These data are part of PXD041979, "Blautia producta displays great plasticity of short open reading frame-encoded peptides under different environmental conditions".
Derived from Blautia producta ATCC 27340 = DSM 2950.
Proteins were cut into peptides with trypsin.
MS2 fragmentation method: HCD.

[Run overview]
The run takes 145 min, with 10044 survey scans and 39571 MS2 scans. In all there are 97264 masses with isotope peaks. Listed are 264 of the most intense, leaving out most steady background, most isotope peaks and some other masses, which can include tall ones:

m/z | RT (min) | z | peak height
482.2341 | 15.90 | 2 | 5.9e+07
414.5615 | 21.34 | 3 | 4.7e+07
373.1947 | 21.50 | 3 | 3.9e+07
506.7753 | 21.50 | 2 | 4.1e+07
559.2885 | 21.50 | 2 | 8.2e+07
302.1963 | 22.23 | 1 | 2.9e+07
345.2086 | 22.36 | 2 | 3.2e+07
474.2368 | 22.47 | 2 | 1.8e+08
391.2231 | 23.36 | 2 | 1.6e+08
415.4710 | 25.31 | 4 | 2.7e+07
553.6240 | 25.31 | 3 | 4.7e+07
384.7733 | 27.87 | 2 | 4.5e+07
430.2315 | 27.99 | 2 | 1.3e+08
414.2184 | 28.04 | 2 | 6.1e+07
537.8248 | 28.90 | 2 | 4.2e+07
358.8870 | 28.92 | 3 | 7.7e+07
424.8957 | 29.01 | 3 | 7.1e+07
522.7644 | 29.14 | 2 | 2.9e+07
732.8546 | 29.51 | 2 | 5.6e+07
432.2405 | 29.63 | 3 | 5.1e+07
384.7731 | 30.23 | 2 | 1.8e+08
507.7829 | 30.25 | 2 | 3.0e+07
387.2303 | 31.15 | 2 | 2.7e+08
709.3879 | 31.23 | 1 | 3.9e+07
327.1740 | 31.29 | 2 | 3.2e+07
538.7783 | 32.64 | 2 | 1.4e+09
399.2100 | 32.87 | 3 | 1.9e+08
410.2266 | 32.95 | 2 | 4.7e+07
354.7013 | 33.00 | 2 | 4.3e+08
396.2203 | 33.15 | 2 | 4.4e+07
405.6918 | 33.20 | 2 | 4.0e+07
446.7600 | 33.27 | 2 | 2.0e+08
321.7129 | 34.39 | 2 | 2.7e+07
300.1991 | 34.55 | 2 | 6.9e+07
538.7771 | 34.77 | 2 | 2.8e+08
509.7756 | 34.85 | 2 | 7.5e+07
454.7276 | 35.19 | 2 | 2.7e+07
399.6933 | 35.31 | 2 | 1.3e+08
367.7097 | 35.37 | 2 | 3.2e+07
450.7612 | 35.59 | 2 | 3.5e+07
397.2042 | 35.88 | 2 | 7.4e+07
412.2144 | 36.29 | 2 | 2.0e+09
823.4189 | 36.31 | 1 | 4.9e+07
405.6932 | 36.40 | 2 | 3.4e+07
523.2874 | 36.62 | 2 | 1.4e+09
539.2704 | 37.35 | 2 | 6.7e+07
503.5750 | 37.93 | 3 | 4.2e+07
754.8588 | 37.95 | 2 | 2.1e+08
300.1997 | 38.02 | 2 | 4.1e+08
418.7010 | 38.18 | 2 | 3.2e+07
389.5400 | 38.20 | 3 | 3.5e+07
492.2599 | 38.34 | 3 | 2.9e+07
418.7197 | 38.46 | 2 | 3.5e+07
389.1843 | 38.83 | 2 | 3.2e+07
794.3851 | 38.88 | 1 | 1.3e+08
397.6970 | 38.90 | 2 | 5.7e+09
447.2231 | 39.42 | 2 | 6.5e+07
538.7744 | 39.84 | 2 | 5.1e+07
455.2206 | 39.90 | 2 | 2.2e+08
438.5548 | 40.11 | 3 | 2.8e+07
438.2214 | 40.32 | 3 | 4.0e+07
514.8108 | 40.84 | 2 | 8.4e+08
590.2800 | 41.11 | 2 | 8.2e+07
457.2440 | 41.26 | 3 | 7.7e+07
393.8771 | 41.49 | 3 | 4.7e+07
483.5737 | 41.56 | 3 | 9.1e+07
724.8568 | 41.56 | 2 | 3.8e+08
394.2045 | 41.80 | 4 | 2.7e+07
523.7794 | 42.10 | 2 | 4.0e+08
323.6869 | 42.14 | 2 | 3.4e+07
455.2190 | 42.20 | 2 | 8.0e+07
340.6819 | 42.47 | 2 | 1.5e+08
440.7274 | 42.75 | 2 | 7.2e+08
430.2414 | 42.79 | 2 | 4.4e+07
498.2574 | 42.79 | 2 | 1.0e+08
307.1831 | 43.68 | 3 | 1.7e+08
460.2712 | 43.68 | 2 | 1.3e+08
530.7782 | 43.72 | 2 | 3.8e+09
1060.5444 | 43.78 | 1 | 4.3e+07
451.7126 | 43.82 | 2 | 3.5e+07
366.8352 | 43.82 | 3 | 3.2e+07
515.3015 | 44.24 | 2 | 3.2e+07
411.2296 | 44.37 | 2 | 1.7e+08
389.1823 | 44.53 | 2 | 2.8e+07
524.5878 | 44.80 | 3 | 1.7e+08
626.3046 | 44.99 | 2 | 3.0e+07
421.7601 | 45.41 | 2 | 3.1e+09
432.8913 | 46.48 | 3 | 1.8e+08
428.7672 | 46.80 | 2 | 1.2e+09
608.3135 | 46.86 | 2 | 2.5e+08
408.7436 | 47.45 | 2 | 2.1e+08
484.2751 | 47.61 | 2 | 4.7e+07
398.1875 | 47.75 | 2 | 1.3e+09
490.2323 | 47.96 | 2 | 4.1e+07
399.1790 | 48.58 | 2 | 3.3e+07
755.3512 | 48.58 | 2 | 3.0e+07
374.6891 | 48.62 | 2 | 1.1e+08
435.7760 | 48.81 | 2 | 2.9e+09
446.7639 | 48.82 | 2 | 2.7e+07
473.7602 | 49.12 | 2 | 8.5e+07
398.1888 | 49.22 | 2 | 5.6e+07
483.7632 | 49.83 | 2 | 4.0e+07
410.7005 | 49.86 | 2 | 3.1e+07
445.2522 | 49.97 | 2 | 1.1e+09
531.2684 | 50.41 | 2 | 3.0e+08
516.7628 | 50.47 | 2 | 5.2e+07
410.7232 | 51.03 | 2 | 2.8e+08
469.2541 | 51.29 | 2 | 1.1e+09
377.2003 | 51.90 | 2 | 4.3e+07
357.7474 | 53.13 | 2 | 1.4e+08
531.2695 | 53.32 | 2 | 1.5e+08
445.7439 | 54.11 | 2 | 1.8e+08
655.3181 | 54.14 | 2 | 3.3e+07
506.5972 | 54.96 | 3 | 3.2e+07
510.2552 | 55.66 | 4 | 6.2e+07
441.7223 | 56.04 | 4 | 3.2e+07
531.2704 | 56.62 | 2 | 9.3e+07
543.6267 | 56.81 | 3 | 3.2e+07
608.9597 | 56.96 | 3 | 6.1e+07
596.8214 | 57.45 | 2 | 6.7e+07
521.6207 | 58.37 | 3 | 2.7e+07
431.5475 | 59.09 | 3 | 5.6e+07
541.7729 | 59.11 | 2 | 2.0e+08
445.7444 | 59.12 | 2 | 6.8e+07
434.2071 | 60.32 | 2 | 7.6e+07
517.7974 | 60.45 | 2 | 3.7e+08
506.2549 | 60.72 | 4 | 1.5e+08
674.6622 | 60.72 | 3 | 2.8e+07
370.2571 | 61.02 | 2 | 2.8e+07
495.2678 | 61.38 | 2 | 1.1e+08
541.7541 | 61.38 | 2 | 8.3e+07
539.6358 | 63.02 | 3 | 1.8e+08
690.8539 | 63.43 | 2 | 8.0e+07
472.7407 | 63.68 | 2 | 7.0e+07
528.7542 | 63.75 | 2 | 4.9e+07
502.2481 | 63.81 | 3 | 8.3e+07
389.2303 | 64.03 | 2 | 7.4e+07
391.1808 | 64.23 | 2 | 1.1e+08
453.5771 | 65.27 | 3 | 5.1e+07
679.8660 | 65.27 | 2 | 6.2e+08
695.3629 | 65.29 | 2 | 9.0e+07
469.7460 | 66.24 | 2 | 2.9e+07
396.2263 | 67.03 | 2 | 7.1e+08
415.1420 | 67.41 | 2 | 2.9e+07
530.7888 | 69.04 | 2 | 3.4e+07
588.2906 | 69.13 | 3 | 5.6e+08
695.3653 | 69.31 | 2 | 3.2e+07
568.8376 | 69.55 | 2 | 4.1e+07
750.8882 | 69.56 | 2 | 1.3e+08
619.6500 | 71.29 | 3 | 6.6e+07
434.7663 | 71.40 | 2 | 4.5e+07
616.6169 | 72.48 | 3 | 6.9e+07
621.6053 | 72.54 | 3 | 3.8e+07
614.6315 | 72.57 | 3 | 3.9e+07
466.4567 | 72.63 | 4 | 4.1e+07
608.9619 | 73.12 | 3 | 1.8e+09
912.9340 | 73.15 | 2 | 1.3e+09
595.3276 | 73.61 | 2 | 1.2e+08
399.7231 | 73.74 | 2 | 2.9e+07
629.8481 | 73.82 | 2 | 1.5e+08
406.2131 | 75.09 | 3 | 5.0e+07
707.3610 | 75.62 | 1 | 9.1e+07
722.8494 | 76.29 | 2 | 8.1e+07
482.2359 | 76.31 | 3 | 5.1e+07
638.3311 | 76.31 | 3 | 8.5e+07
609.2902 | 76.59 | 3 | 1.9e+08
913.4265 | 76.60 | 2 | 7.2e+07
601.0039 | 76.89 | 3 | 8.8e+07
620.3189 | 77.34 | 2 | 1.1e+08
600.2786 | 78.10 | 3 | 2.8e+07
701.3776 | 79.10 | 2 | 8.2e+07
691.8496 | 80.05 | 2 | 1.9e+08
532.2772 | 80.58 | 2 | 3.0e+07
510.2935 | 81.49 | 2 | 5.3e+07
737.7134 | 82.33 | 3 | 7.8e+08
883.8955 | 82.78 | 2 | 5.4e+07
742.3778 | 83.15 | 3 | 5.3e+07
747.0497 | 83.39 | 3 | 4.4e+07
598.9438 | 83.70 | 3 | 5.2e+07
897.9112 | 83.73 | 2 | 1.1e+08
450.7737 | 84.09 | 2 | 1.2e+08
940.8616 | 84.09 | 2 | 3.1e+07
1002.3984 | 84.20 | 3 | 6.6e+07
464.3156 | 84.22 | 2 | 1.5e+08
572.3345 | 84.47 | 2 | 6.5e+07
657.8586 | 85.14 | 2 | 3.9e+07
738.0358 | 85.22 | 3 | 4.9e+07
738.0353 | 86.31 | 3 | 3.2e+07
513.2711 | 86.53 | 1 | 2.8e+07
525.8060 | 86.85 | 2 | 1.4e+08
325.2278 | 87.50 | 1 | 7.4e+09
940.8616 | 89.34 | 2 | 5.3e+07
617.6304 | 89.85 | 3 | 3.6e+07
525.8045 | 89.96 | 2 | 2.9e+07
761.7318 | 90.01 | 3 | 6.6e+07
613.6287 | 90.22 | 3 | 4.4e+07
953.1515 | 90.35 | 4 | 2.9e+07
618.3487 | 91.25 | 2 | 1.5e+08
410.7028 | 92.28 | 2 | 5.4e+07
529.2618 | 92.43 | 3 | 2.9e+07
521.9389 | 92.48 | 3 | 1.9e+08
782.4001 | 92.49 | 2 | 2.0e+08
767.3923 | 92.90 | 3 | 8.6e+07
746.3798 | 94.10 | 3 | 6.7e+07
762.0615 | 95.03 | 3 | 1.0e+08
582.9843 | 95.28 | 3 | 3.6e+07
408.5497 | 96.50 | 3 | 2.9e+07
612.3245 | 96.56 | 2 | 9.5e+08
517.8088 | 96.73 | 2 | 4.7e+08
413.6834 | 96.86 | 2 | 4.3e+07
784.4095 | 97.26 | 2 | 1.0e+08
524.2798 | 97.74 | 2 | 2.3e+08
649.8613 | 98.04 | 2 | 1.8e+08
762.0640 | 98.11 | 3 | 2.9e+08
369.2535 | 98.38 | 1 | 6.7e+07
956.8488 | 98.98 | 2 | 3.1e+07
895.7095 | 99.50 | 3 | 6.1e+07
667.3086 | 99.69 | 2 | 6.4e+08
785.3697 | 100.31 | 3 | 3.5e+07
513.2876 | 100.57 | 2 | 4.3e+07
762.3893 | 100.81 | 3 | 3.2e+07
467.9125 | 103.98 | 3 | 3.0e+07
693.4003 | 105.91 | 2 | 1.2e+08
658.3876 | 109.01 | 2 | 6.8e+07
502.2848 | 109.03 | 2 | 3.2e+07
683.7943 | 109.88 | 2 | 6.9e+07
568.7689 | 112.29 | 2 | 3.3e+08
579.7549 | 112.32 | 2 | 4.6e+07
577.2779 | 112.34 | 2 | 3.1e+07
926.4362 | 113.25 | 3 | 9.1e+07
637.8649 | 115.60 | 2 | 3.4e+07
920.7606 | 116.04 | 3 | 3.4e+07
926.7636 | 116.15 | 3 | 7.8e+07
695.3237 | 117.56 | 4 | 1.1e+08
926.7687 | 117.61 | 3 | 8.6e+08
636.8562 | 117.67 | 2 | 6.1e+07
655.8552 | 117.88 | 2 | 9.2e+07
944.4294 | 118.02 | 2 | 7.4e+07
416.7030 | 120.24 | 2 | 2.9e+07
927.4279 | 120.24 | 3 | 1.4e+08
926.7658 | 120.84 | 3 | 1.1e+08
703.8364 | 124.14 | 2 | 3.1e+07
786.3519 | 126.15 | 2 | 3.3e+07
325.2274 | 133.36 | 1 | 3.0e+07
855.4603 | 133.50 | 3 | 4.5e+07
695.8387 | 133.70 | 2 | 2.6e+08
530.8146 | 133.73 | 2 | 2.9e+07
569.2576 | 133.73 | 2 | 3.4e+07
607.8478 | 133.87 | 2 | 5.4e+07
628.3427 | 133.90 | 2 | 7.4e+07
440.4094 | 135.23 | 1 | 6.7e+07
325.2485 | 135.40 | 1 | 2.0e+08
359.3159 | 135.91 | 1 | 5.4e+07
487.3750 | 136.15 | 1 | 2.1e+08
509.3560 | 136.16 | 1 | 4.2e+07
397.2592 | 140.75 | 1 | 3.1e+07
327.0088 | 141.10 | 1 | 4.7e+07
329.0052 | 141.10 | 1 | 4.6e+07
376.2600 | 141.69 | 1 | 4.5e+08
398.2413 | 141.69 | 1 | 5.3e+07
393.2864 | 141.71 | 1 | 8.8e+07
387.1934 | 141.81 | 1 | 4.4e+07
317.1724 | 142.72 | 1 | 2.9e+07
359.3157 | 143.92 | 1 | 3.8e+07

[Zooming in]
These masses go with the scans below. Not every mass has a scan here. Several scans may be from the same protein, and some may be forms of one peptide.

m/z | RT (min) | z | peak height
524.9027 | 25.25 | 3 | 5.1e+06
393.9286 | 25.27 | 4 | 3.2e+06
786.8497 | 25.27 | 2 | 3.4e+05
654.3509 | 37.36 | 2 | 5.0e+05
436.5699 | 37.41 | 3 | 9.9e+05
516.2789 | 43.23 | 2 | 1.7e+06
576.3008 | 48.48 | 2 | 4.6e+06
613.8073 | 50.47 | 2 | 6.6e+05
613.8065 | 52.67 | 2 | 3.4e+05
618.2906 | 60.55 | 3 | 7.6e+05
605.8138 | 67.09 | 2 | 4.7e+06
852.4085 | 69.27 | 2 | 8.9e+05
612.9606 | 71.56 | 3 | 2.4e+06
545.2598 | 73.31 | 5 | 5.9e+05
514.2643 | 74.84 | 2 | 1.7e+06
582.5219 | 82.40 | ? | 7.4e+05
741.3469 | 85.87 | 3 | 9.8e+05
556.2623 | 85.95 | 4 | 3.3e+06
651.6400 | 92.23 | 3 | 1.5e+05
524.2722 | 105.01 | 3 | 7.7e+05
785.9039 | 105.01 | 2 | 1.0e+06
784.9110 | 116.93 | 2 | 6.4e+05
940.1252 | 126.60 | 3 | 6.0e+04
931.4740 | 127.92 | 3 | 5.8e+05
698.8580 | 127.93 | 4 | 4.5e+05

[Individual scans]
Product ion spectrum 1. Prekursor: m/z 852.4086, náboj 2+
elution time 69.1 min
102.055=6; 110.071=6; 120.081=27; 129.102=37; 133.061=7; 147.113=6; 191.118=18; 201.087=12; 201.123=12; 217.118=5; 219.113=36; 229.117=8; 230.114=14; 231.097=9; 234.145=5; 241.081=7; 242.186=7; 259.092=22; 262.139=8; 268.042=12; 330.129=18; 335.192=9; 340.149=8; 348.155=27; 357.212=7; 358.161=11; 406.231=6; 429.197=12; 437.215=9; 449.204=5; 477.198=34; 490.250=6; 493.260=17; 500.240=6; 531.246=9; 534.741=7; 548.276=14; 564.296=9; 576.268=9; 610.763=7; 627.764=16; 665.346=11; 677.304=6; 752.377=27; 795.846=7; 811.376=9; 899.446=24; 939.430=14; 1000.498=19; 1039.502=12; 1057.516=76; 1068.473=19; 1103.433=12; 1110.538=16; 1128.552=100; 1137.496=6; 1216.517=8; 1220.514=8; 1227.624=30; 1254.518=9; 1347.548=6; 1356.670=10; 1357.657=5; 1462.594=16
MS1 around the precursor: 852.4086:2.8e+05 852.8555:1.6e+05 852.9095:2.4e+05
Sequences that fit:
- FAEEVAGTFSTASATSK, probability 99%
Source protein: DUF4355 domain-containing protein (GXM18_17880, A0ABX6JAN9)
Identified fragments:
147.11: y1
234.15: y2
335.19: y3
406.23: y4
493.26: y5
564.30: y6
665.35: y7
752.38: y8
899.45: y9
1000.50: y10
1057.52: y11
1128.55: y12
1227.62: y13
1356.67: y14
219.11: b2
348.16: b3
477.20: b4
576.27: b5
129.10: y1-18
217.12: y2-17
1039.50: y11-18
1110.54: y12-18
191.12: a2
449.20: a4
201.09: AE internal
201.12: EV-28 internal
229.12: EV internal
230.11: AGT internal
231.10: EE-28 internal
241.08: EE-18 internal
259.09: EE internal
330.13: AEE internal
340.15: EEV-18 internal
358.16: EEV internal
429.20: AEEV internal
102.06: imm(E)
120.08: imm(F)

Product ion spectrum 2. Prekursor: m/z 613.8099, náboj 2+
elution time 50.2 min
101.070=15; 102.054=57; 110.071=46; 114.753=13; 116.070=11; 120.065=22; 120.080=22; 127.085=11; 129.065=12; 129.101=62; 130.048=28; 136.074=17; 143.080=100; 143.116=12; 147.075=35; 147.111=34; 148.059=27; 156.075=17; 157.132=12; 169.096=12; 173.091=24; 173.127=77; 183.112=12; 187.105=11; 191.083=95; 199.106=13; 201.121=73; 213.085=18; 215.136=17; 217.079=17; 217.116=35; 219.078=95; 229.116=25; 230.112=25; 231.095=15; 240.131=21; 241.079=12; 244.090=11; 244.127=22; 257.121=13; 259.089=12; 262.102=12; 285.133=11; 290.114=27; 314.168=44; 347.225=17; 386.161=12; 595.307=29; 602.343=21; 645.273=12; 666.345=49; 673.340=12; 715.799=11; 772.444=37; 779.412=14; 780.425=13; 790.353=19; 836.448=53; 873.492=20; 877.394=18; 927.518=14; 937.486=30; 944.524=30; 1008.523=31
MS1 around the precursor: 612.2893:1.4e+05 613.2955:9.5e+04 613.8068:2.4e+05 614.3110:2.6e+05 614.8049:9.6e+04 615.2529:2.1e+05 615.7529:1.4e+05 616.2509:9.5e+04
Sequences that fit:
- SMATGLATM(ox)VTK, probability 99%
Source protein: DUF4355 domain-containing protein (GXM18_17880, A0ABX6JAN9)
Identified fragments:
147.11: y1
347.23: y3
595.31: y5
666.35: y6
836.45: y8
937.49: y9
1008.52: y10
219.08: b2
290.11: b3
129.10: y1-18
602.34: y6-64
772.44: y8-64
873.49: y9-64
191.08: a2
230.11: ATG internal

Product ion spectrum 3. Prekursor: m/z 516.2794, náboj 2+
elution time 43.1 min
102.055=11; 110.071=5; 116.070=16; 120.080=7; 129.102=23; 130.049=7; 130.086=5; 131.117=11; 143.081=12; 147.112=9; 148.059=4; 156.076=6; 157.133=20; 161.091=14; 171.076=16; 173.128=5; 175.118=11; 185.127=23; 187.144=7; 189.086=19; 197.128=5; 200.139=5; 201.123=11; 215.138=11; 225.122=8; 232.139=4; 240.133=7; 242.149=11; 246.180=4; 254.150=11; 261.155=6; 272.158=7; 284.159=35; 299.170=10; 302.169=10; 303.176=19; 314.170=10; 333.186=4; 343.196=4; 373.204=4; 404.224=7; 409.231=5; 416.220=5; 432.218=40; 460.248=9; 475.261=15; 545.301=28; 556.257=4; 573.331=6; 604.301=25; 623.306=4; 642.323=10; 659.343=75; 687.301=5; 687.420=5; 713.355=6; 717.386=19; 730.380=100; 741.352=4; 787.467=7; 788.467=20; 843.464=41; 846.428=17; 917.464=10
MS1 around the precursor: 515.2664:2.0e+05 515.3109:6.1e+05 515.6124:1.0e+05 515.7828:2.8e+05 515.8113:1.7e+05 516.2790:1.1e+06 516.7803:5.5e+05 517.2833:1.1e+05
Sequences that fit:
- STLANIEAGR, probability 99%
Source protein: Helix-turn-helix transcriptional regulator (GXM18_11465, A0ABX6J7K3)
Identified fragments:
175.12: y1
232.14: y2
303.18: y3
432.22: y4
545.30: y5
659.34: y6
730.38: y7
843.46: y8
189.09: b2
302.17: b3
373.20: b4
642.32: y6-17
713.36: y7-17
171.08: b2-18
284.16: b3-18
161.09: a2
157.13: LA-28 internal
185.13: LA internal
187.14: TL-28 internal
197.13: TL-18 internal
215.14: TL internal
299.17: LAN internal
314.17: IEA internal
102.06: imm(E)
Further peaks fit a co-eluting peptide: IQTLIAQNK [z=2] - y1 147.11, b2 242.15, y2 261.16, b3 343.20, y4 460.25, y5 573.33, y7 787.47

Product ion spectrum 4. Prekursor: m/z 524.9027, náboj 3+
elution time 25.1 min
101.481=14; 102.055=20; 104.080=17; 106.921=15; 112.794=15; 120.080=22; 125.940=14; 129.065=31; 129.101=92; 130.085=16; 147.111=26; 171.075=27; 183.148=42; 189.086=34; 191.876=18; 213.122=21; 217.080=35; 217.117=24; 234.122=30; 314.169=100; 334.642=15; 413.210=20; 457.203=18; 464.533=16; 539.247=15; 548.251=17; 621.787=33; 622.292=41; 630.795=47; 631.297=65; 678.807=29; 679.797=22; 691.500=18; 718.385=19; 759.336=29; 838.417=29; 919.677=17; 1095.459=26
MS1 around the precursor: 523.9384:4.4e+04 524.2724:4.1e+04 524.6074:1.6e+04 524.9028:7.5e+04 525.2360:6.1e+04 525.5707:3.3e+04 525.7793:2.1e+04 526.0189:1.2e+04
Sequences that fit:
- TDNFEESHSLHEK, probability 90%
Source protein: Aldoketomutase (GXM18_22430, A0ABX6JD25)
Identified fragments:
147.11: y1
413.21: y3
548.25: y9(2+)
621.79: y10(2+)
678.81: y11(2+)
217.08: b2
129.10: y1-18
130.09: y1-17
539.25: y9-18(2+)
189.09: a2
102.06: imm(E)
120.08: imm(F)
622.29: y10(2+) iso1

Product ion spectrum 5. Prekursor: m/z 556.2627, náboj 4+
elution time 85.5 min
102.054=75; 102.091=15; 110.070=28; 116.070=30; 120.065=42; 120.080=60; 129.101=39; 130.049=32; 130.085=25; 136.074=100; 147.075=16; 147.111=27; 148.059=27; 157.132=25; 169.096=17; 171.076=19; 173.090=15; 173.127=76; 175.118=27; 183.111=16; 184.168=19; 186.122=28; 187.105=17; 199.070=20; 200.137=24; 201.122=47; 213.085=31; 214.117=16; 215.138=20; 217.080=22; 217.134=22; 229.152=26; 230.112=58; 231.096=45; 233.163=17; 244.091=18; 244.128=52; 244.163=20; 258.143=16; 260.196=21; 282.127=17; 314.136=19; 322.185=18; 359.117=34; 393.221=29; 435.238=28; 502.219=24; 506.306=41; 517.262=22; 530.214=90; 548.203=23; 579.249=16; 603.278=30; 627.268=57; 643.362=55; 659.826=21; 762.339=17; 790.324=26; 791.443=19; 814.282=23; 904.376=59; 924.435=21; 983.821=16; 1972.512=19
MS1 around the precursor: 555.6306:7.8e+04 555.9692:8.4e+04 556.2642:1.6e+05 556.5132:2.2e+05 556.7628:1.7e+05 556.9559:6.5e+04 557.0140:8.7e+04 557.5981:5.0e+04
Sequences that fit:
- DREEPYNLGDNEFHLAFR, probability 99%
Source protein: Aldoketomutase (GXM18_22430, A0ABX6JD25)
Identified fragments:
175.12: y1
322.19: y2
393.22: y3
506.31: y4
643.36: y5
517.26: y8(2+)
603.28: y10(2+)
659.83: y11(2+)
530.21: b4
627.27: b5
314.14: b5(2+)
790.32: b6
904.38: b7
502.22: a4
762.34: a6
359.12: DNE internal
102.05: imm(E)
110.07: imm(H)
120.08: imm(F)
136.07: imm(Y)

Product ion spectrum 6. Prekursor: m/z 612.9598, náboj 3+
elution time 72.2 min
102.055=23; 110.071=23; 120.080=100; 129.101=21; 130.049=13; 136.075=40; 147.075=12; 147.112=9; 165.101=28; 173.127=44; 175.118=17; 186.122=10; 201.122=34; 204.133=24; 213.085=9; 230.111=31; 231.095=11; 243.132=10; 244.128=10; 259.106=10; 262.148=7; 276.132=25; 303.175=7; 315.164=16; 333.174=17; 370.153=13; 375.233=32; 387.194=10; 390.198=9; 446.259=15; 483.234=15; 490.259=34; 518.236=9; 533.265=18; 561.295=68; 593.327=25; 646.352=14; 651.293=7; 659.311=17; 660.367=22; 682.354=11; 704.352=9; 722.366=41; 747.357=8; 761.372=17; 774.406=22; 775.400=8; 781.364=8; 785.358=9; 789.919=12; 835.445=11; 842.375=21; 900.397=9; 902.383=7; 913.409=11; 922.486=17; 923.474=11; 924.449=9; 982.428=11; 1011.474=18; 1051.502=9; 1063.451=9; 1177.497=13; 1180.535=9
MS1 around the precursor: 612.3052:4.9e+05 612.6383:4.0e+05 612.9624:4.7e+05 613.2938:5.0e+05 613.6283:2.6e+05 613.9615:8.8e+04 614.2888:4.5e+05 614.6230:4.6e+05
Sequences that fit:
- FQMIHENYNVADLSR, probability 99%
Source protein: Aldoketomutase (GXM18_22430, A0ABX6JD25)
Identified fragments:
175.12: y1
262.15: y2
375.23: y3
490.26: y4
561.30: y5
660.37: y6
774.41: y7
1051.50: y9
1180.54: y10
659.31: y11(2+)
781.36: y13(2+)
276.13: b2
900.40: b7
1063.45: b8
1177.50: b9
259.11: b2-17
102.06: imm(E)
110.07: imm(H)
120.08: imm(F)
136.08: imm(Y)

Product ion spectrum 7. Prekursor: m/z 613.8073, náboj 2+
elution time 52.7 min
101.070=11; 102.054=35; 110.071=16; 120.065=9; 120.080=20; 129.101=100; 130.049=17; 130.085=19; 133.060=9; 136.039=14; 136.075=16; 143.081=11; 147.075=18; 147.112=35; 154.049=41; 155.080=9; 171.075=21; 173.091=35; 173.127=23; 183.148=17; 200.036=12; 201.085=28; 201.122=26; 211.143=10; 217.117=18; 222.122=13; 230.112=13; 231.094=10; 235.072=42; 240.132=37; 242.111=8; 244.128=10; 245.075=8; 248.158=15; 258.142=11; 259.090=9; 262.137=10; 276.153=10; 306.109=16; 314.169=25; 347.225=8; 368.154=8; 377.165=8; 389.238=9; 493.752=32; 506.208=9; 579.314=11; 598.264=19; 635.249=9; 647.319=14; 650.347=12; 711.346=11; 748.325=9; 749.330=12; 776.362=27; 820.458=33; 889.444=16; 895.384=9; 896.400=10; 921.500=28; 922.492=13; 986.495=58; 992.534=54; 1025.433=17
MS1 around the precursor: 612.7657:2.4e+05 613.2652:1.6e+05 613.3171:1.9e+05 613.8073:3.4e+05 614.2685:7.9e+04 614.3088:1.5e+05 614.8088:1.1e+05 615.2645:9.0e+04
Sequences that fit:
- SM(ox)ATGLATMVTK, probability 99%
Source protein: DUF4355 domain-containing protein (GXM18_17880, A0ABX6JAN9)
Identified fragments:
147.11: y1
248.16: y2
347.23: y3
579.31: y5
650.35: y6
820.46: y8
921.50: y9
992.53: y10
235.07: b2
306.11: b3
129.10: y1-18
130.09: y1-17
171.08: b2-64
242.11: b3-64
230.11: ATG internal
Further peaks fit a co-eluting peptide: AEEFLEEDDK [z=2] - b2 201.09, y2 262.14, y3 377.17, y4 506.21, y5 635.25, y6 748.33

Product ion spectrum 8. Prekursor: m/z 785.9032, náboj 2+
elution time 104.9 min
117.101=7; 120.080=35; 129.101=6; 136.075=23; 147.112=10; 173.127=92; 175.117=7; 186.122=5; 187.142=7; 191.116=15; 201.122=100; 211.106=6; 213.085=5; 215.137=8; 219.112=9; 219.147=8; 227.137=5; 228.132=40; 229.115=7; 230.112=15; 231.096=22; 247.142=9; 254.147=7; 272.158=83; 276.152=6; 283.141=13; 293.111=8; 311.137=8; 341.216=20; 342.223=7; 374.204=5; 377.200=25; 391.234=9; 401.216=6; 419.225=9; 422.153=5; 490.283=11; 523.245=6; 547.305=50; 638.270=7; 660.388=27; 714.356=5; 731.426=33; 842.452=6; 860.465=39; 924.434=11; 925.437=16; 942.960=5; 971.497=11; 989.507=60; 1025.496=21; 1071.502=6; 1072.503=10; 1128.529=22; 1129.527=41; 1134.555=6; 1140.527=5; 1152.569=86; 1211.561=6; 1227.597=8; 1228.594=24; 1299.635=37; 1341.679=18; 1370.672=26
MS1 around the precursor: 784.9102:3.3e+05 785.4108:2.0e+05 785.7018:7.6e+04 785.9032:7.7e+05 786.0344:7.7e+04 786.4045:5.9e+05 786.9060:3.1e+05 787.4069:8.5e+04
Sequences that fit:
- SLAFYEEALGLTEK, probability 99%
Source protein: Aldoketomutase (GXM18_22430, A0ABX6JD25)
Identified fragments:
147.11: y1
276.15: y2
377.20: y3
490.28: y4
547.31: y5
660.39: y6
731.43: y7
860.47: y8
989.51: y9
1152.57: y10
1299.64: y11
1370.67: y12
201.12: b2
272.16: b3
419.23: b4
129.10: y1-18
842.45: y8-18
971.50: y9-18
1134.56: y10-18
254.15: b3-18
401.22: b4-18
173.13: a2
391.23: a4
187.14: LT-28 internal
191.12: AF-28 internal
213.09: TE-18 internal
215.14: LT internal
219.11: AF internal
231.10: TE internal
283.14: FY-28 internal
293.11: YE internal
311.14: FY internal
422.15: YEE internal
120.08: imm(F)
136.08: imm(Y)

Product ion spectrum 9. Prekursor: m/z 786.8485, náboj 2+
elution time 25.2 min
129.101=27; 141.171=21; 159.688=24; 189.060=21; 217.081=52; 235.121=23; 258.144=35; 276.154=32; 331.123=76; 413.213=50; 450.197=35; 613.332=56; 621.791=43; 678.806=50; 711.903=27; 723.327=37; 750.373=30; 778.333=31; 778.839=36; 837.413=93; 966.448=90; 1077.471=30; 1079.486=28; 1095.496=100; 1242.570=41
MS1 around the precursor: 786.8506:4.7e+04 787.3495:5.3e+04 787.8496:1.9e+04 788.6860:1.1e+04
Same neutral mass as scan 4, in a different charge state and at about the same time. Recurring here: that scan's b2, y3, y10(2+) and y11(2+).
Sequences that fit:
- TDNFEESHSLHEK, probability 99%
Source protein: Aldoketomutase (GXM18_22430, A0ABX6JD25)
Identified fragments:
276.15: y2
413.21: y3
613.33: y5
837.41: y7
966.45: y8
1095.50: y9
1242.57: y10
621.79: y10(2+)
678.81: y11(2+)
217.08: b2
331.12: b3
129.10: y1-18
258.14: y2-18
778.33: parent-17(2+)
778.84: parent-17(2+) iso1

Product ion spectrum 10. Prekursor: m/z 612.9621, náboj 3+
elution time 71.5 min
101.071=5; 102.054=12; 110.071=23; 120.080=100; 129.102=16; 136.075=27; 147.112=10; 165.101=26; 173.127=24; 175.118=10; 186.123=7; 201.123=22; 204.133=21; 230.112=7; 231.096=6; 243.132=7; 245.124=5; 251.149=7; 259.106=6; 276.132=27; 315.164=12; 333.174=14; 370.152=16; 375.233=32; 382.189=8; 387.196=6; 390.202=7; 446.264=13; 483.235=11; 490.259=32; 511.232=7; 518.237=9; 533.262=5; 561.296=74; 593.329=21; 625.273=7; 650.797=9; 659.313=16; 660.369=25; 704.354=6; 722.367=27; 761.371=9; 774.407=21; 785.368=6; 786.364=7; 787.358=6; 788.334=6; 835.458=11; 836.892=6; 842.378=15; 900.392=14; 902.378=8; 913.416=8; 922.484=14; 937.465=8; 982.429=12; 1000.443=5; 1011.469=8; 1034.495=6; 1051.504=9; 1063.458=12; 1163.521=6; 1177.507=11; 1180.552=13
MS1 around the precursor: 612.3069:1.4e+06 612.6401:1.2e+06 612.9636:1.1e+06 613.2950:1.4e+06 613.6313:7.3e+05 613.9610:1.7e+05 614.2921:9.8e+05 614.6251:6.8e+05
The same precursor as scan 6. The peaks in common include scan 6's y3, y4, y5, y6, y7, y9, y10 and y11(2+).
Sequences that fit:
- FQMIHENYNVADLSR, probability 99%
Source protein: Aldoketomutase (GXM18_22430, A0ABX6JD25)
Identified fragments:
175.12: y1
375.23: y3
490.26: y4
561.30: y5
660.37: y6
774.41: y7
937.47: y8
1051.50: y9
1180.55: y10
659.31: y11(2+)
276.13: b2
786.36: b6
900.39: b7
1063.46: b8
1177.51: b9
245.12: y2-17
1034.50: y9-17
1163.52: y10-17
650.80: y11-17(2+)
836.89: y14-17(2+)
259.11: b2-17
173.13: LS-28 internal
201.12: LS internal
251.15: IH internal
382.19: MIH internal
511.23: MIHE internal
101.07: imm(Q)
102.05: imm(E)
110.07: imm(H)
120.08: imm(F)
136.08: imm(Y)

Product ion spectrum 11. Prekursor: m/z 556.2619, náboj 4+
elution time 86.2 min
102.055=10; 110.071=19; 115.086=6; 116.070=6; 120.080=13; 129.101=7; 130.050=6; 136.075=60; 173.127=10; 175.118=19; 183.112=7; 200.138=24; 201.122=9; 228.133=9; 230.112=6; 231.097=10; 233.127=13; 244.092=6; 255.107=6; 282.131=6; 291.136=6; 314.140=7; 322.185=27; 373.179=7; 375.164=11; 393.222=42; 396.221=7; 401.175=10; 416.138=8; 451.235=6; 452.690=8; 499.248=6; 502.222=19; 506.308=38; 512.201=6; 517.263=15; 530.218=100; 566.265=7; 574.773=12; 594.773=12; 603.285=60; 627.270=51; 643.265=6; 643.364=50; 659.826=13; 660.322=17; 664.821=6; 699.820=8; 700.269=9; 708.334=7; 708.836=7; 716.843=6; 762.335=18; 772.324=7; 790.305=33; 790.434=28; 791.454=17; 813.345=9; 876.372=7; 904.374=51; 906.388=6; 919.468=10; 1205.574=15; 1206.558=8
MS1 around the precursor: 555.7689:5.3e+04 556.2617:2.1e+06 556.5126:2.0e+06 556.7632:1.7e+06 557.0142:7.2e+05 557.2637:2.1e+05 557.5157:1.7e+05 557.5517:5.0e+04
The same precursor as scan 5. Recurring here: scan 5's y1, y2, y3, y4, y5, y8(2+), y10(2+) and y11(2+).
Sequences that fit:
- DREEPYNLGDNEFHLAFR, probability 99%
Source protein: Aldoketomutase (GXM18_22430, A0ABX6JD25)
Identified fragments:
175.12: y1
322.19: y2
393.22: y3
506.31: y4
643.36: y5
790.43: y6
919.47: y7
517.26: y8(2+)
574.77: y9(2+)
1205.57: y10
603.29: y10(2+)
659.83: y11(2+)
716.84: y12(2+)
401.18: b3
530.22: b4
627.27: b5
314.14: b5(2+)
904.37: b7
452.69: b7(2+)
451.24: y7-18(2+)
566.27: y9-17(2+)
594.77: y10-17(2+)
708.33: y12-17(2+)
255.11: b2-17
512.20: b4-18
772.32: b6-18
643.27: b11-18(2+)
906.39: b15-18(2+)
373.18: a3
502.22: a4
200.14: NL-28 internal
228.13: NL internal
244.09: NE internal
375.16: PYN internal
416.14: GDNE internal
102.06: imm(E)
110.07: imm(H)
120.08: imm(F)
136.08: imm(Y)
660.32: y11(2+) iso1
708.84: y12-17(2+) iso1

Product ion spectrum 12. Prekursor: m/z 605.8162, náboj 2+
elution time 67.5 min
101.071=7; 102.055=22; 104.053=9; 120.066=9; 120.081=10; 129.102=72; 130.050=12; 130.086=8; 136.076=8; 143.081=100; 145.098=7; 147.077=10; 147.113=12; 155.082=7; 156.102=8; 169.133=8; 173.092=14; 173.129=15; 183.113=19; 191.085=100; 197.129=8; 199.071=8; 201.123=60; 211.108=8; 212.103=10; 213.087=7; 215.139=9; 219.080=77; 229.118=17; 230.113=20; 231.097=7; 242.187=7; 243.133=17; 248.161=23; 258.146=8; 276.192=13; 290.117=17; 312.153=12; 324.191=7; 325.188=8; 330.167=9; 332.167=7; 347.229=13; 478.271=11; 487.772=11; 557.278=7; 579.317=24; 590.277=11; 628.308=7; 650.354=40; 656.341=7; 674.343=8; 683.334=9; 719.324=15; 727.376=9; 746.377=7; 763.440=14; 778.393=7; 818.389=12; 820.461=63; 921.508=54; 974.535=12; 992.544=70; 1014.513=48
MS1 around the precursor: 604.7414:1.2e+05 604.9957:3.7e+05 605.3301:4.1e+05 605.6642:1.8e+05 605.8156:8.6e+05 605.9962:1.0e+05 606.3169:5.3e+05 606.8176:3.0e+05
Relative to scan 7, the neutral mass is about 15.98 Da lighter. Recurring here: that scan's y1, y2, y3, y5, y6, y8, y9 and y10.
Sequences that fit:
- SMATGLATMVTK, probability 90%
Source protein: DUF4355 domain-containing protein (GXM18_17880, A0ABX6JAN9)
Identified fragments:
147.11: y1
248.16: y2
347.23: y3
478.27: y4
579.32: y5
650.35: y6
763.44: y7
820.46: y8
921.51: y9
992.54: y10
219.08: b2
290.12: b3
129.10: y1-18
130.09: y1-17
974.54: y10-18
487.77: y10-18(2+)
191.09: a2
145.10: AT-28 internal
155.08: AT-18 internal
173.09: AT internal
173.13: VT-28 internal
183.11: VT-18 internal
201.12: VT internal
212.10: ATG-18 internal
230.11: ATG internal
332.17: TMV internal
104.05: imm(M)
Further peaks fit a co-eluting peptide: EVLESLKPVVEANEEK [z=3] - b2 229.12, y5 590.28, y6 719.32, y7 818.39, y9 1014.51

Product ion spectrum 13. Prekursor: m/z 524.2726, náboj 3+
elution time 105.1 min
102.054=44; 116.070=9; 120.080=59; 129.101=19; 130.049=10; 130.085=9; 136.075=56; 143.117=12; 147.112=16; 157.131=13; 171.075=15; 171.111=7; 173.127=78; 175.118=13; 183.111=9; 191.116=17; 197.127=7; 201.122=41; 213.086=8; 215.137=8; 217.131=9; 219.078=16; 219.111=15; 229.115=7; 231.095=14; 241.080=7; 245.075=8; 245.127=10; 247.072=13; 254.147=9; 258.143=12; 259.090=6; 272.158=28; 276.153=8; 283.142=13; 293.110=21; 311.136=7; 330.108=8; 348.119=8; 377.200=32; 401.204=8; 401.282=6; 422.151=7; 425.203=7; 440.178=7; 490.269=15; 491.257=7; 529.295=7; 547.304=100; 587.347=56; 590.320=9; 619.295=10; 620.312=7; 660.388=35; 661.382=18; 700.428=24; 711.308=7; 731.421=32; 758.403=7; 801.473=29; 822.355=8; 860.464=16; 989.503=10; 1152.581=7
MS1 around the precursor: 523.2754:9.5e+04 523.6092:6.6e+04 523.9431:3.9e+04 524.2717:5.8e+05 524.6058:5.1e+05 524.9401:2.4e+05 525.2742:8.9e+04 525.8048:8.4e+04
Same neutral mass as scan 8, in a different charge state and at about the same time. The peaks in common include scan 8's y1, y2, y3, y5, y6, y7, y8 and y9.
Sequences that fit:
- SLAFYEEALGLTEK, probability 99%
Source protein: Aldoketomutase (GXM18_22430, A0ABX6JD25)
Identified fragments:
147.11: y1
276.15: y2
377.20: y3
547.30: y5
660.39: y6
731.42: y7
860.46: y8
989.50: y9
201.12: b2
272.16: b3
129.10: y1-18
130.09: y1-17
258.14: y2-18
529.30: y5-18
183.11: b2-18
254.15: b3-18
822.36: b7-18
173.13: a2
143.12: LG-28 internal
171.11: LG internal
191.12: AF-28 internal
197.13: LT-18 internal
213.09: TE-18 internal
215.14: LT internal
219.11: AF internal
231.10: TE internal
241.08: EE-18 internal
259.09: EE internal
283.14: FY-28 internal
293.11: YE internal
311.14: FY internal
422.15: YEE internal
440.18: FYE internal
102.05: imm(E)
120.08: imm(F)
136.08: imm(Y)

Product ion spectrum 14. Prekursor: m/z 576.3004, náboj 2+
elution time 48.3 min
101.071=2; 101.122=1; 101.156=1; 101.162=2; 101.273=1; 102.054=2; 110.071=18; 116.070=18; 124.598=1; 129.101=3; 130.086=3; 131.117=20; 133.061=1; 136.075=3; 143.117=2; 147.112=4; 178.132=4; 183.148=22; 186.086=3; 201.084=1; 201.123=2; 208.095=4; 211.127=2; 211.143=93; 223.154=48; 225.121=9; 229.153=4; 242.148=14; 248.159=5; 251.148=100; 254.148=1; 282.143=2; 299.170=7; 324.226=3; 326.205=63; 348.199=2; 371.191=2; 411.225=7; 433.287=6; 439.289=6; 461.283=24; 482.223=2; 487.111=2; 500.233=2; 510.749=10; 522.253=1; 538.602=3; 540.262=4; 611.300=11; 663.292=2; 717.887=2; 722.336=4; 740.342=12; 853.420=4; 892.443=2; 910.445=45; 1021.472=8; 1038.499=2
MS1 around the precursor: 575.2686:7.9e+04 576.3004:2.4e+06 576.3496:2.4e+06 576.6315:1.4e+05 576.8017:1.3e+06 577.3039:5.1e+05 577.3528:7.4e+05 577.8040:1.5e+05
Sequences that fit:
- LQGIEAEYTK, probability 99%
Source protein: DUF4355 domain-containing protein (GXM18_17880, A0ABX6JAN9)
Identified fragments:
147.11: y1
248.16: y2
411.23: y3
540.26: y4
611.30: y5
740.34: y6
853.42: y7
910.45: y8
1038.50: y9
242.15: b2
299.17: b3
129.10: y1-18
130.09: y1-17
522.25: y4-18
722.34: y6-18
892.44: y8-18
1021.47: y9-17
510.75: y9-18(2+)
225.12: b2-17
282.14: b3-17
371.19: GIEA internal
101.07: imm(Q)
102.05: imm(E)
136.08: imm(Y)

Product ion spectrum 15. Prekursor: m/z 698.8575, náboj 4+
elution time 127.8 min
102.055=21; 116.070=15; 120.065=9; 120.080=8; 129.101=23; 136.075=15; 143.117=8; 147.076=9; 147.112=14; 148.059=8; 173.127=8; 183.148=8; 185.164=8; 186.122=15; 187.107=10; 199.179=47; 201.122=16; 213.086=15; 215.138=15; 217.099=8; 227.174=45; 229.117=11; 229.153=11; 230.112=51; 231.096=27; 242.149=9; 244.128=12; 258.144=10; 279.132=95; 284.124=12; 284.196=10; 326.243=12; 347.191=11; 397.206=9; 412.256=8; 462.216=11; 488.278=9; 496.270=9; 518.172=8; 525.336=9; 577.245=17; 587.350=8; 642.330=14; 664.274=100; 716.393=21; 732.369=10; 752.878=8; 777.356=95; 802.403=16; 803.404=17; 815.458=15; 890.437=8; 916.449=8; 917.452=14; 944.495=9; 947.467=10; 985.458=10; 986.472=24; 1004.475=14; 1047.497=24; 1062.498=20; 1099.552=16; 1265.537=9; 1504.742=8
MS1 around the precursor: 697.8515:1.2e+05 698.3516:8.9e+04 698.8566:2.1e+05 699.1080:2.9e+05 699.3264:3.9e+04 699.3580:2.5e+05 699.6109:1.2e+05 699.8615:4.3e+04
Sequences that fit:
- ILVAAGLTEDDYKDLIDGIISDDAEK, probability 99%
Source protein: DUF4355 domain-containing protein (GXM18_17880, A0ABX6JAN9)
Identified fragments:
147.11: y1
347.19: y3
462.22: y4
577.25: y5
664.27: y6
777.36: y7
890.44: y8
947.47: y9
1062.50: y10
227.17: b2
326.24: b3
525.34: b6
1504.74: b14
752.88: b14(2+)
129.10: y1-18
258.14: y2-18
199.18: a2
242.15: VAA internal
284.20: LVA internal
102.06: imm(E)
136.08: imm(Y)

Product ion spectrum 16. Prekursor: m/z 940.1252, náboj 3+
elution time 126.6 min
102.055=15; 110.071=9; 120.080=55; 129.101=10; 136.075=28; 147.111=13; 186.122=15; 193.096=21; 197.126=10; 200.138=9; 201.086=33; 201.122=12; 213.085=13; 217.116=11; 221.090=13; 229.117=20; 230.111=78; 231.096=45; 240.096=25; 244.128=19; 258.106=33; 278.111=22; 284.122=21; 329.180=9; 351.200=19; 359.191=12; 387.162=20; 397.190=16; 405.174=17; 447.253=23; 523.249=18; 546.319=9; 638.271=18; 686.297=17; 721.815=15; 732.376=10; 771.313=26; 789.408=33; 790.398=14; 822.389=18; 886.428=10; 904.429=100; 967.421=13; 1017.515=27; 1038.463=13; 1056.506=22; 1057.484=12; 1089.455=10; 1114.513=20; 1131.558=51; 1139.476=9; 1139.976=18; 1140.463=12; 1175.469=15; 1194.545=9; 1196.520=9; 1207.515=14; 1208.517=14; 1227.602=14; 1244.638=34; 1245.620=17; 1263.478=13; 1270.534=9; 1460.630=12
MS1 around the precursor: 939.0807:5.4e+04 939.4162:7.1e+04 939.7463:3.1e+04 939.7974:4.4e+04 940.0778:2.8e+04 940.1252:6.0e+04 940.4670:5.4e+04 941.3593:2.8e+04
Sequences that fit:
- EQFPDATEEQITAILNIN(deam)GADVTQAK selected as M+1, probability 75%
- EQFPDATEEQ(deam)ITAILNIN(deam)GADVTQAK, probability 5%
The 1 Da shift has two readings: isotope or deamidation.
Source protein: DUF4355 domain-containing protein (GXM18_17880, A0ABX6JAN9), if the peptide is right
Identified fragments (top candidate):
147.11: y1
447.25: y4
546.32: y5
732.38: y7
789.41: y8
904.43: y9
1017.52: y10
1131.56: y11
1244.64: y12
258.11: b2
405.17: b3
1175.47: b10
1460.63: b13
129.10: y1-18
200.14: y2-18
201.12: y2-17
329.18: y3-17
886.43: y9-18
1227.60: y12-17
240.10: b2-18
387.16: b3-18
102.06: a1
230.11: a2
213.09: PD internal
229.12: IN(deam) internal
231.10: TE internal
284.12: PDA internal
120.08: imm(F)

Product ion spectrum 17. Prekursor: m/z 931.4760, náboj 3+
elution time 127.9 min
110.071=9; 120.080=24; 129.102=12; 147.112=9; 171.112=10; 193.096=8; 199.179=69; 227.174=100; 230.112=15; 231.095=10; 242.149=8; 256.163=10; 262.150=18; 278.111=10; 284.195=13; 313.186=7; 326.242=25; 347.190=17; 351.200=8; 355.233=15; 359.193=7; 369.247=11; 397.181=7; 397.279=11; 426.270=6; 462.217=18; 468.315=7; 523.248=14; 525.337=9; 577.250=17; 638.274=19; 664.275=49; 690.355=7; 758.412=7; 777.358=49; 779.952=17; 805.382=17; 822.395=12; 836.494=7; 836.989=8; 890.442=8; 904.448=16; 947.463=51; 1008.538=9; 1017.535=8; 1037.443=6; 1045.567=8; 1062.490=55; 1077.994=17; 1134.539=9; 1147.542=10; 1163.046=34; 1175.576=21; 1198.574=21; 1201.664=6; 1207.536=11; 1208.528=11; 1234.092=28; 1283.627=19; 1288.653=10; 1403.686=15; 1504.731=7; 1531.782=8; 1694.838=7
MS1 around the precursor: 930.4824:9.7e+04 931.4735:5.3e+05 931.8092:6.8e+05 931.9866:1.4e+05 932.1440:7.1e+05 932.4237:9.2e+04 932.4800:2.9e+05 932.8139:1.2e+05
The same neutral mass as scan 15, at another charge and at about the same time. Recurring here: scan 15's y1, y3, y4, y6, y7, y8, y9 and y10.
Sequences that fit:
- ILVAAGLTEDDYKDLIDGIISDDAEK, probability 99%
Source protein: DUF4355 domain-containing protein (GXM18_17880, A0ABX6JAN9)
Identified fragments:
147.11: y1
347.19: y3
462.22: y4
664.28: y6
777.36: y7
890.44: y8
947.46: y9
1062.49: y10
1175.58: y11
1288.65: y12
1403.69: y13
1531.78: y14
1694.84: y15
1077.99: y19(2+)
1134.54: y20(2+)
1163.05: y21(2+)
1198.57: y22(2+)
1234.09: y23(2+)
1283.63: y24(2+)
227.17: b2
326.24: b3
397.28: b4
468.32: b5
525.34: b6
129.10: y1-18
199.18: a2
171.11: VA internal
231.10: TE internal
242.15: VAA internal
284.20: LVA internal
313.19: AAGL internal
355.23: LVAA internal

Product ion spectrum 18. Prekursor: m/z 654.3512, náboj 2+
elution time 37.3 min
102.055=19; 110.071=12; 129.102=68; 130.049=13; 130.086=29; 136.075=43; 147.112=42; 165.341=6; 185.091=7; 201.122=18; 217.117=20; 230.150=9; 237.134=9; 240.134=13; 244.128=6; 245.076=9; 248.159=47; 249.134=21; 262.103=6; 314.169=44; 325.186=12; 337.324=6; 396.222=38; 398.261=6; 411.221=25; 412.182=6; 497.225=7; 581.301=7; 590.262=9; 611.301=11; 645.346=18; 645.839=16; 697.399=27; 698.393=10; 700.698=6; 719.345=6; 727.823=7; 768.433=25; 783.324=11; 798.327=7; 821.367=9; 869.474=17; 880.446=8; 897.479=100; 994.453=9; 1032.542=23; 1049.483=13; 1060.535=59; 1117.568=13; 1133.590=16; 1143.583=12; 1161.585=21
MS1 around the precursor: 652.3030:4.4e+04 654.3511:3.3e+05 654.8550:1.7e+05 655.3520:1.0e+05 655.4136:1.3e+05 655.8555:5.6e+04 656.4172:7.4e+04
Relative to scan 14, this peptide measures about 156.10 Da heavier. The peaks in common include that scan's y1, y2, y3 and y5.
Sequences that fit:
- RLQGIEAEYTK, probability 90%
Source protein: DUF4355 domain-containing protein (GXM18_17880, A0ABX6JAN9)
Identified fragments:
147.11: y1
248.16: y2
411.22: y3
611.30: y5
697.40: b6
768.43: b7
897.48: b8
1060.54: b9
1161.59: b10
581.30: b10(2+)
129.10: y1-18
130.09: y1-17
230.15: y2-18
880.45: b8-17
1143.58: b10-18
869.47: a8
1032.54: a9
1133.59: a10
645.35: parent-18(2+)
645.84: parent-17(2+)
314.17: IEA internal
102.06: imm(E)
136.08: imm(Y)

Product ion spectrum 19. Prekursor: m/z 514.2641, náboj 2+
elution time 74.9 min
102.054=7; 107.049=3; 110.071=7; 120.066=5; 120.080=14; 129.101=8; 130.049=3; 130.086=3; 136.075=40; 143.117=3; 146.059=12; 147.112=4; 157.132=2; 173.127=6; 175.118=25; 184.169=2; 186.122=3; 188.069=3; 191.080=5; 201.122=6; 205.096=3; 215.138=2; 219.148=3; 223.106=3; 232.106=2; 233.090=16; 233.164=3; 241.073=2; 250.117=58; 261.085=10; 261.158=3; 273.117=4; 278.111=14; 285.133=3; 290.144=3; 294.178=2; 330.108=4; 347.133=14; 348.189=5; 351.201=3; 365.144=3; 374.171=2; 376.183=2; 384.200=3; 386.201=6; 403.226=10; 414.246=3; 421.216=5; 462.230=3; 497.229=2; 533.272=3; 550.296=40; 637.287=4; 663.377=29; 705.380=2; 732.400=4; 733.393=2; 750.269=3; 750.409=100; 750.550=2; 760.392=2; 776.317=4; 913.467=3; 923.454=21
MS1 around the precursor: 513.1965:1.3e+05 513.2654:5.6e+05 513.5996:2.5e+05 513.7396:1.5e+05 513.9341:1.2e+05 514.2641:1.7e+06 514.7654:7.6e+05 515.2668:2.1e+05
Sequences that fit:
- NYSIFLDR, probability 99%
Source protein: L-rhamnose mutarotase (rhaM, A0ABX6J6W9)
Identified fragments:
175.12: y1
290.14: y2
403.23: y3
550.30: y4
663.38: y5
750.41: y6
913.47: y7
278.11: b2
365.14: b3
273.12: y2-17
386.20: y3-17
533.27: y4-17
732.40: y6-18
261.09: b2-17
347.13: b3-18
250.12: a2
173.13: SI-28 internal
201.12: SI internal
233.16: IF-28 internal
261.16: IF internal
348.19: SIF internal
376.18: FLD internal
120.08: imm(F)
136.08: imm(Y)

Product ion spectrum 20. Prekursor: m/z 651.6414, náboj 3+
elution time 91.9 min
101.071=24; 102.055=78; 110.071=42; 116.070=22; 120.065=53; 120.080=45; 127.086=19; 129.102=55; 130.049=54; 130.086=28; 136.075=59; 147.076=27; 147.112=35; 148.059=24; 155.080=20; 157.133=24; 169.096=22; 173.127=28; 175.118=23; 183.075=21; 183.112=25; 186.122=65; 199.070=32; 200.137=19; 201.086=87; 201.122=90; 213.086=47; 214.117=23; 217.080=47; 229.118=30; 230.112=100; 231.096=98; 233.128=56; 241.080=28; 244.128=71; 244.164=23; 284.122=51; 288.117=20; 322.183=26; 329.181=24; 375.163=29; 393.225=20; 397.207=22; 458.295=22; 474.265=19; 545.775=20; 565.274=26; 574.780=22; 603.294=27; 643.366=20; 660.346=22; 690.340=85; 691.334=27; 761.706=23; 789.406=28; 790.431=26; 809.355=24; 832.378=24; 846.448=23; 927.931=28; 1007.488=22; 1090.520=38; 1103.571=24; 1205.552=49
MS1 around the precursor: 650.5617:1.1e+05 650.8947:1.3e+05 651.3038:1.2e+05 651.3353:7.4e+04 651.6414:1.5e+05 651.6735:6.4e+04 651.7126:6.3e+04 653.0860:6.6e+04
Sequences that fit:
- EEPYNLGDNEFHLAFR selected as M+2, probability 85%
Source protein: Aldoketomutase (GXM18_22430, A0ABX6JD25)
Identified fragments:
175.12: y1
322.18: y2
393.23: y3
643.37: y5
790.43: y6
574.78: y9(2+)
1205.55: y10
603.29: y10(2+)
241.08: b2-18
102.06: a1
231.10: a2
375.16: PYN internal
110.07: imm(H)
120.08: imm(F)
136.08: imm(Y)

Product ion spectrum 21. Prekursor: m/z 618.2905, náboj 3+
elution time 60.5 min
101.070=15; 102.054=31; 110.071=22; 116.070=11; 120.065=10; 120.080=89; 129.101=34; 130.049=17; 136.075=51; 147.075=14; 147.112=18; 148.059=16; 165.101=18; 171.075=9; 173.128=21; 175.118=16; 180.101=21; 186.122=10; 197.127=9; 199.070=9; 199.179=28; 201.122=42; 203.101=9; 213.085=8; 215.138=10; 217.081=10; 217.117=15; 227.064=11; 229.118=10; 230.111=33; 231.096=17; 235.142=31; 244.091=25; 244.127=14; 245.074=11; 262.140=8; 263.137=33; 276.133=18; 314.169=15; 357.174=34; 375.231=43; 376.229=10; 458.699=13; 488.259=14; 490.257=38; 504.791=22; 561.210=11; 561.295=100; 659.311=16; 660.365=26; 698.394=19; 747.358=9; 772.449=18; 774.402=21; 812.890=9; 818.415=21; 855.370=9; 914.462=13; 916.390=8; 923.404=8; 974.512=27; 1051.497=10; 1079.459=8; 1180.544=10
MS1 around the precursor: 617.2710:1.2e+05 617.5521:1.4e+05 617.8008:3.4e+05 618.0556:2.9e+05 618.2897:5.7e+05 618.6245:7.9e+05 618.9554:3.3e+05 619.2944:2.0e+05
Relative to scan 10, the neutral mass is about 15.99 Da heavier. Shared peaks include that scan's y3, y4, y5, y6, y7, y9, y10 and y11(2+). Shifted by that mass: that scan's b7 to 916.39, b8 to 1079.46.
Sequences that fit:
- FQM(ox)IHENYNVADLSR, probability 99%
Source protein: Aldoketomutase (GXM18_22430, A0ABX6JD25)
Identified fragments:
175.12: y1
375.23: y3
490.26: y4
561.30: y5
660.37: y6
774.40: y7
1051.50: y9
1180.54: y10
659.31: y11(2+)
276.13: b2
916.39: b7
458.70: b7(2+)
1079.46: b8
101.07: imm(Q)
102.05: imm(E)
110.07: imm(H)
120.08: imm(F)
136.08: imm(Y)

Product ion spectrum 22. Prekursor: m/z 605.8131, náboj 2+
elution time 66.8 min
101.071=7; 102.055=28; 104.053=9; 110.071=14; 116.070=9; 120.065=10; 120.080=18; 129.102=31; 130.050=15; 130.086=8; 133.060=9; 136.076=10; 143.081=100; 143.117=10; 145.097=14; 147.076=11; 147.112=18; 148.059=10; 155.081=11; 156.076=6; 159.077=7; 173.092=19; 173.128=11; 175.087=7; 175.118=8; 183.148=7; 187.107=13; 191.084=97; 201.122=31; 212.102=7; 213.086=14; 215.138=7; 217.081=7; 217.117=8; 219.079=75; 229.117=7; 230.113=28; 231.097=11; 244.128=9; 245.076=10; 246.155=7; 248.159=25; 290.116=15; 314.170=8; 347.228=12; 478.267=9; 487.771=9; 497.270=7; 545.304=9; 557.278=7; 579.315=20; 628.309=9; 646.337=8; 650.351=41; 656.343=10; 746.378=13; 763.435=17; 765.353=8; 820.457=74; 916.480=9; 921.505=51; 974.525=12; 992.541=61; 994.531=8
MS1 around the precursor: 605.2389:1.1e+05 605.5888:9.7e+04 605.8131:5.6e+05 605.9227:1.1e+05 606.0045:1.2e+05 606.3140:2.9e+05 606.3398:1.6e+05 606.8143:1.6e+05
Same precursor as scan 12. The peaks in common include that scan's y3, y4, y5, y6, y7, y8, y9 and y10.
Sequences that fit:
- SMATGLATMVTK, probability 99%
Source protein: DUF4355 domain-containing protein (GXM18_17880, A0ABX6JAN9)
Identified fragments:
147.11: y1
248.16: y2
347.23: y3
478.27: y4
579.32: y5
650.35: y6
763.44: y7
820.46: y8
921.51: y9
992.54: y10
219.08: b2
290.12: b3
129.10: y1-18
130.09: y1-17
974.53: y10-18
487.77: y10-18(2+)
191.08: a2
145.10: AT-28 internal
155.08: AT-18 internal
159.08: TG internal
173.09: AT internal
173.13: VT-28 internal
201.12: VT internal
212.10: ATG-18 internal
230.11: ATG internal
104.05: imm(M)

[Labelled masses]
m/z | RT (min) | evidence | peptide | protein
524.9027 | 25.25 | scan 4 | TDNFEESHSLHEK | Aldoketomutase (A0ABX6JD25)
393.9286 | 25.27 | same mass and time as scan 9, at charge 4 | TDNFEESHSLHEK | Aldoketomutase (A0ABX6JD25)
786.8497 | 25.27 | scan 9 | TDNFEESHSLHEK | Aldoketomutase (A0ABX6JD25)
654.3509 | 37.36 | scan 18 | RLQGIEAEYTK | DUF4355 domain-containing protein (A0ABX6JAN9)
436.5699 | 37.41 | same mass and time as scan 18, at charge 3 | RLQGIEAEYTK | DUF4355 domain-containing protein (A0ABX6JAN9)
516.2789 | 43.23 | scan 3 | STLANIEAGR | Helix-turn-helix transcriptional regulator (A0ABX6J7K3)
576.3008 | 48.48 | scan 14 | LQGIEAEYTK | DUF4355 domain-containing protein (A0ABX6JAN9)
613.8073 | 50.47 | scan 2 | SMATGLATM(ox)VTK | DUF4355 domain-containing protein (A0ABX6JAN9)
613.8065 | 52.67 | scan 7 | SM(ox)ATGLATMVTK | DUF4355 domain-containing protein (A0ABX6JAN9)
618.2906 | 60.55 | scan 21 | FQM(ox)IHENYNVADLSR | Aldoketomutase (A0ABX6JD25)
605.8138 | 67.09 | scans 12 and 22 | SMATGLATMVTK | DUF4355 domain-containing protein (A0ABX6JAN9)
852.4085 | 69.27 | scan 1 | FAEEVAGTFSTASATSK | DUF4355 domain-containing protein (A0ABX6JAN9)
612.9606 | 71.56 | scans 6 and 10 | FQMIHENYNVADLSR | Aldoketomutase (A0ABX6JD25)
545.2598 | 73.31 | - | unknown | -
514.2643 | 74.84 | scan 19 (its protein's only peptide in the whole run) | NYSIFLDR | rhaM (rests on one peptide)
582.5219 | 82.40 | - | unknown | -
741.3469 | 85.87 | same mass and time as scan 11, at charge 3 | DREEPYNLGDNEFHLAFR | Aldoketomutase (A0ABX6JD25)
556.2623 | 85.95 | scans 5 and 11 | DREEPYNLGDNEFHLAFR | Aldoketomutase (A0ABX6JD25)
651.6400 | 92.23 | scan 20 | EEPYNLGDNEFHLAFR selected as M+2 | Aldoketomutase (A0ABX6JD25)
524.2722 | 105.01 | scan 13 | SLAFYEEALGLTEK | Aldoketomutase (A0ABX6JD25)
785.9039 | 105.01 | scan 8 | SLAFYEEALGLTEK | Aldoketomutase (A0ABX6JD25)
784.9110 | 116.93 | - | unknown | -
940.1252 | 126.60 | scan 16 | EQFPDATEEQITAILNIN(deam)GADVTQAK selected as M+1 (uncertain) | DUF4355 domain-containing protein (A0ABX6JAN9), if the peptide is right
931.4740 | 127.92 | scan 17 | ILVAAGLTEDDYKDLIDGIISDDAEK | DUF4355 domain-containing protein (A0ABX6JAN9)
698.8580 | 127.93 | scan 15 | ILVAAGLTEDDYKDLIDGIISDDAEK | DUF4355 domain-containing protein (A0ABX6JAN9)

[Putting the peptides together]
- Scans 1, 2, 7, 12, 14, 15, 17, 18 and 22: 5 peptides of DUF4355 domain-containing protein (GXM18_17880, A0ABX6JAN9). These scans cover residues 44-54, 92-117, 120-131 and 167-183 of its 189 residues. Scan 16 may belong here too.
- Scans 4, 5, 6, 8, 9, 10, 11, 13, 20 and 21: 5 peptides of Aldoketomutase (GXM18_22430, A0ABX6JD25). These scans cover residues 3-31 and 62-92 of its 122 residues.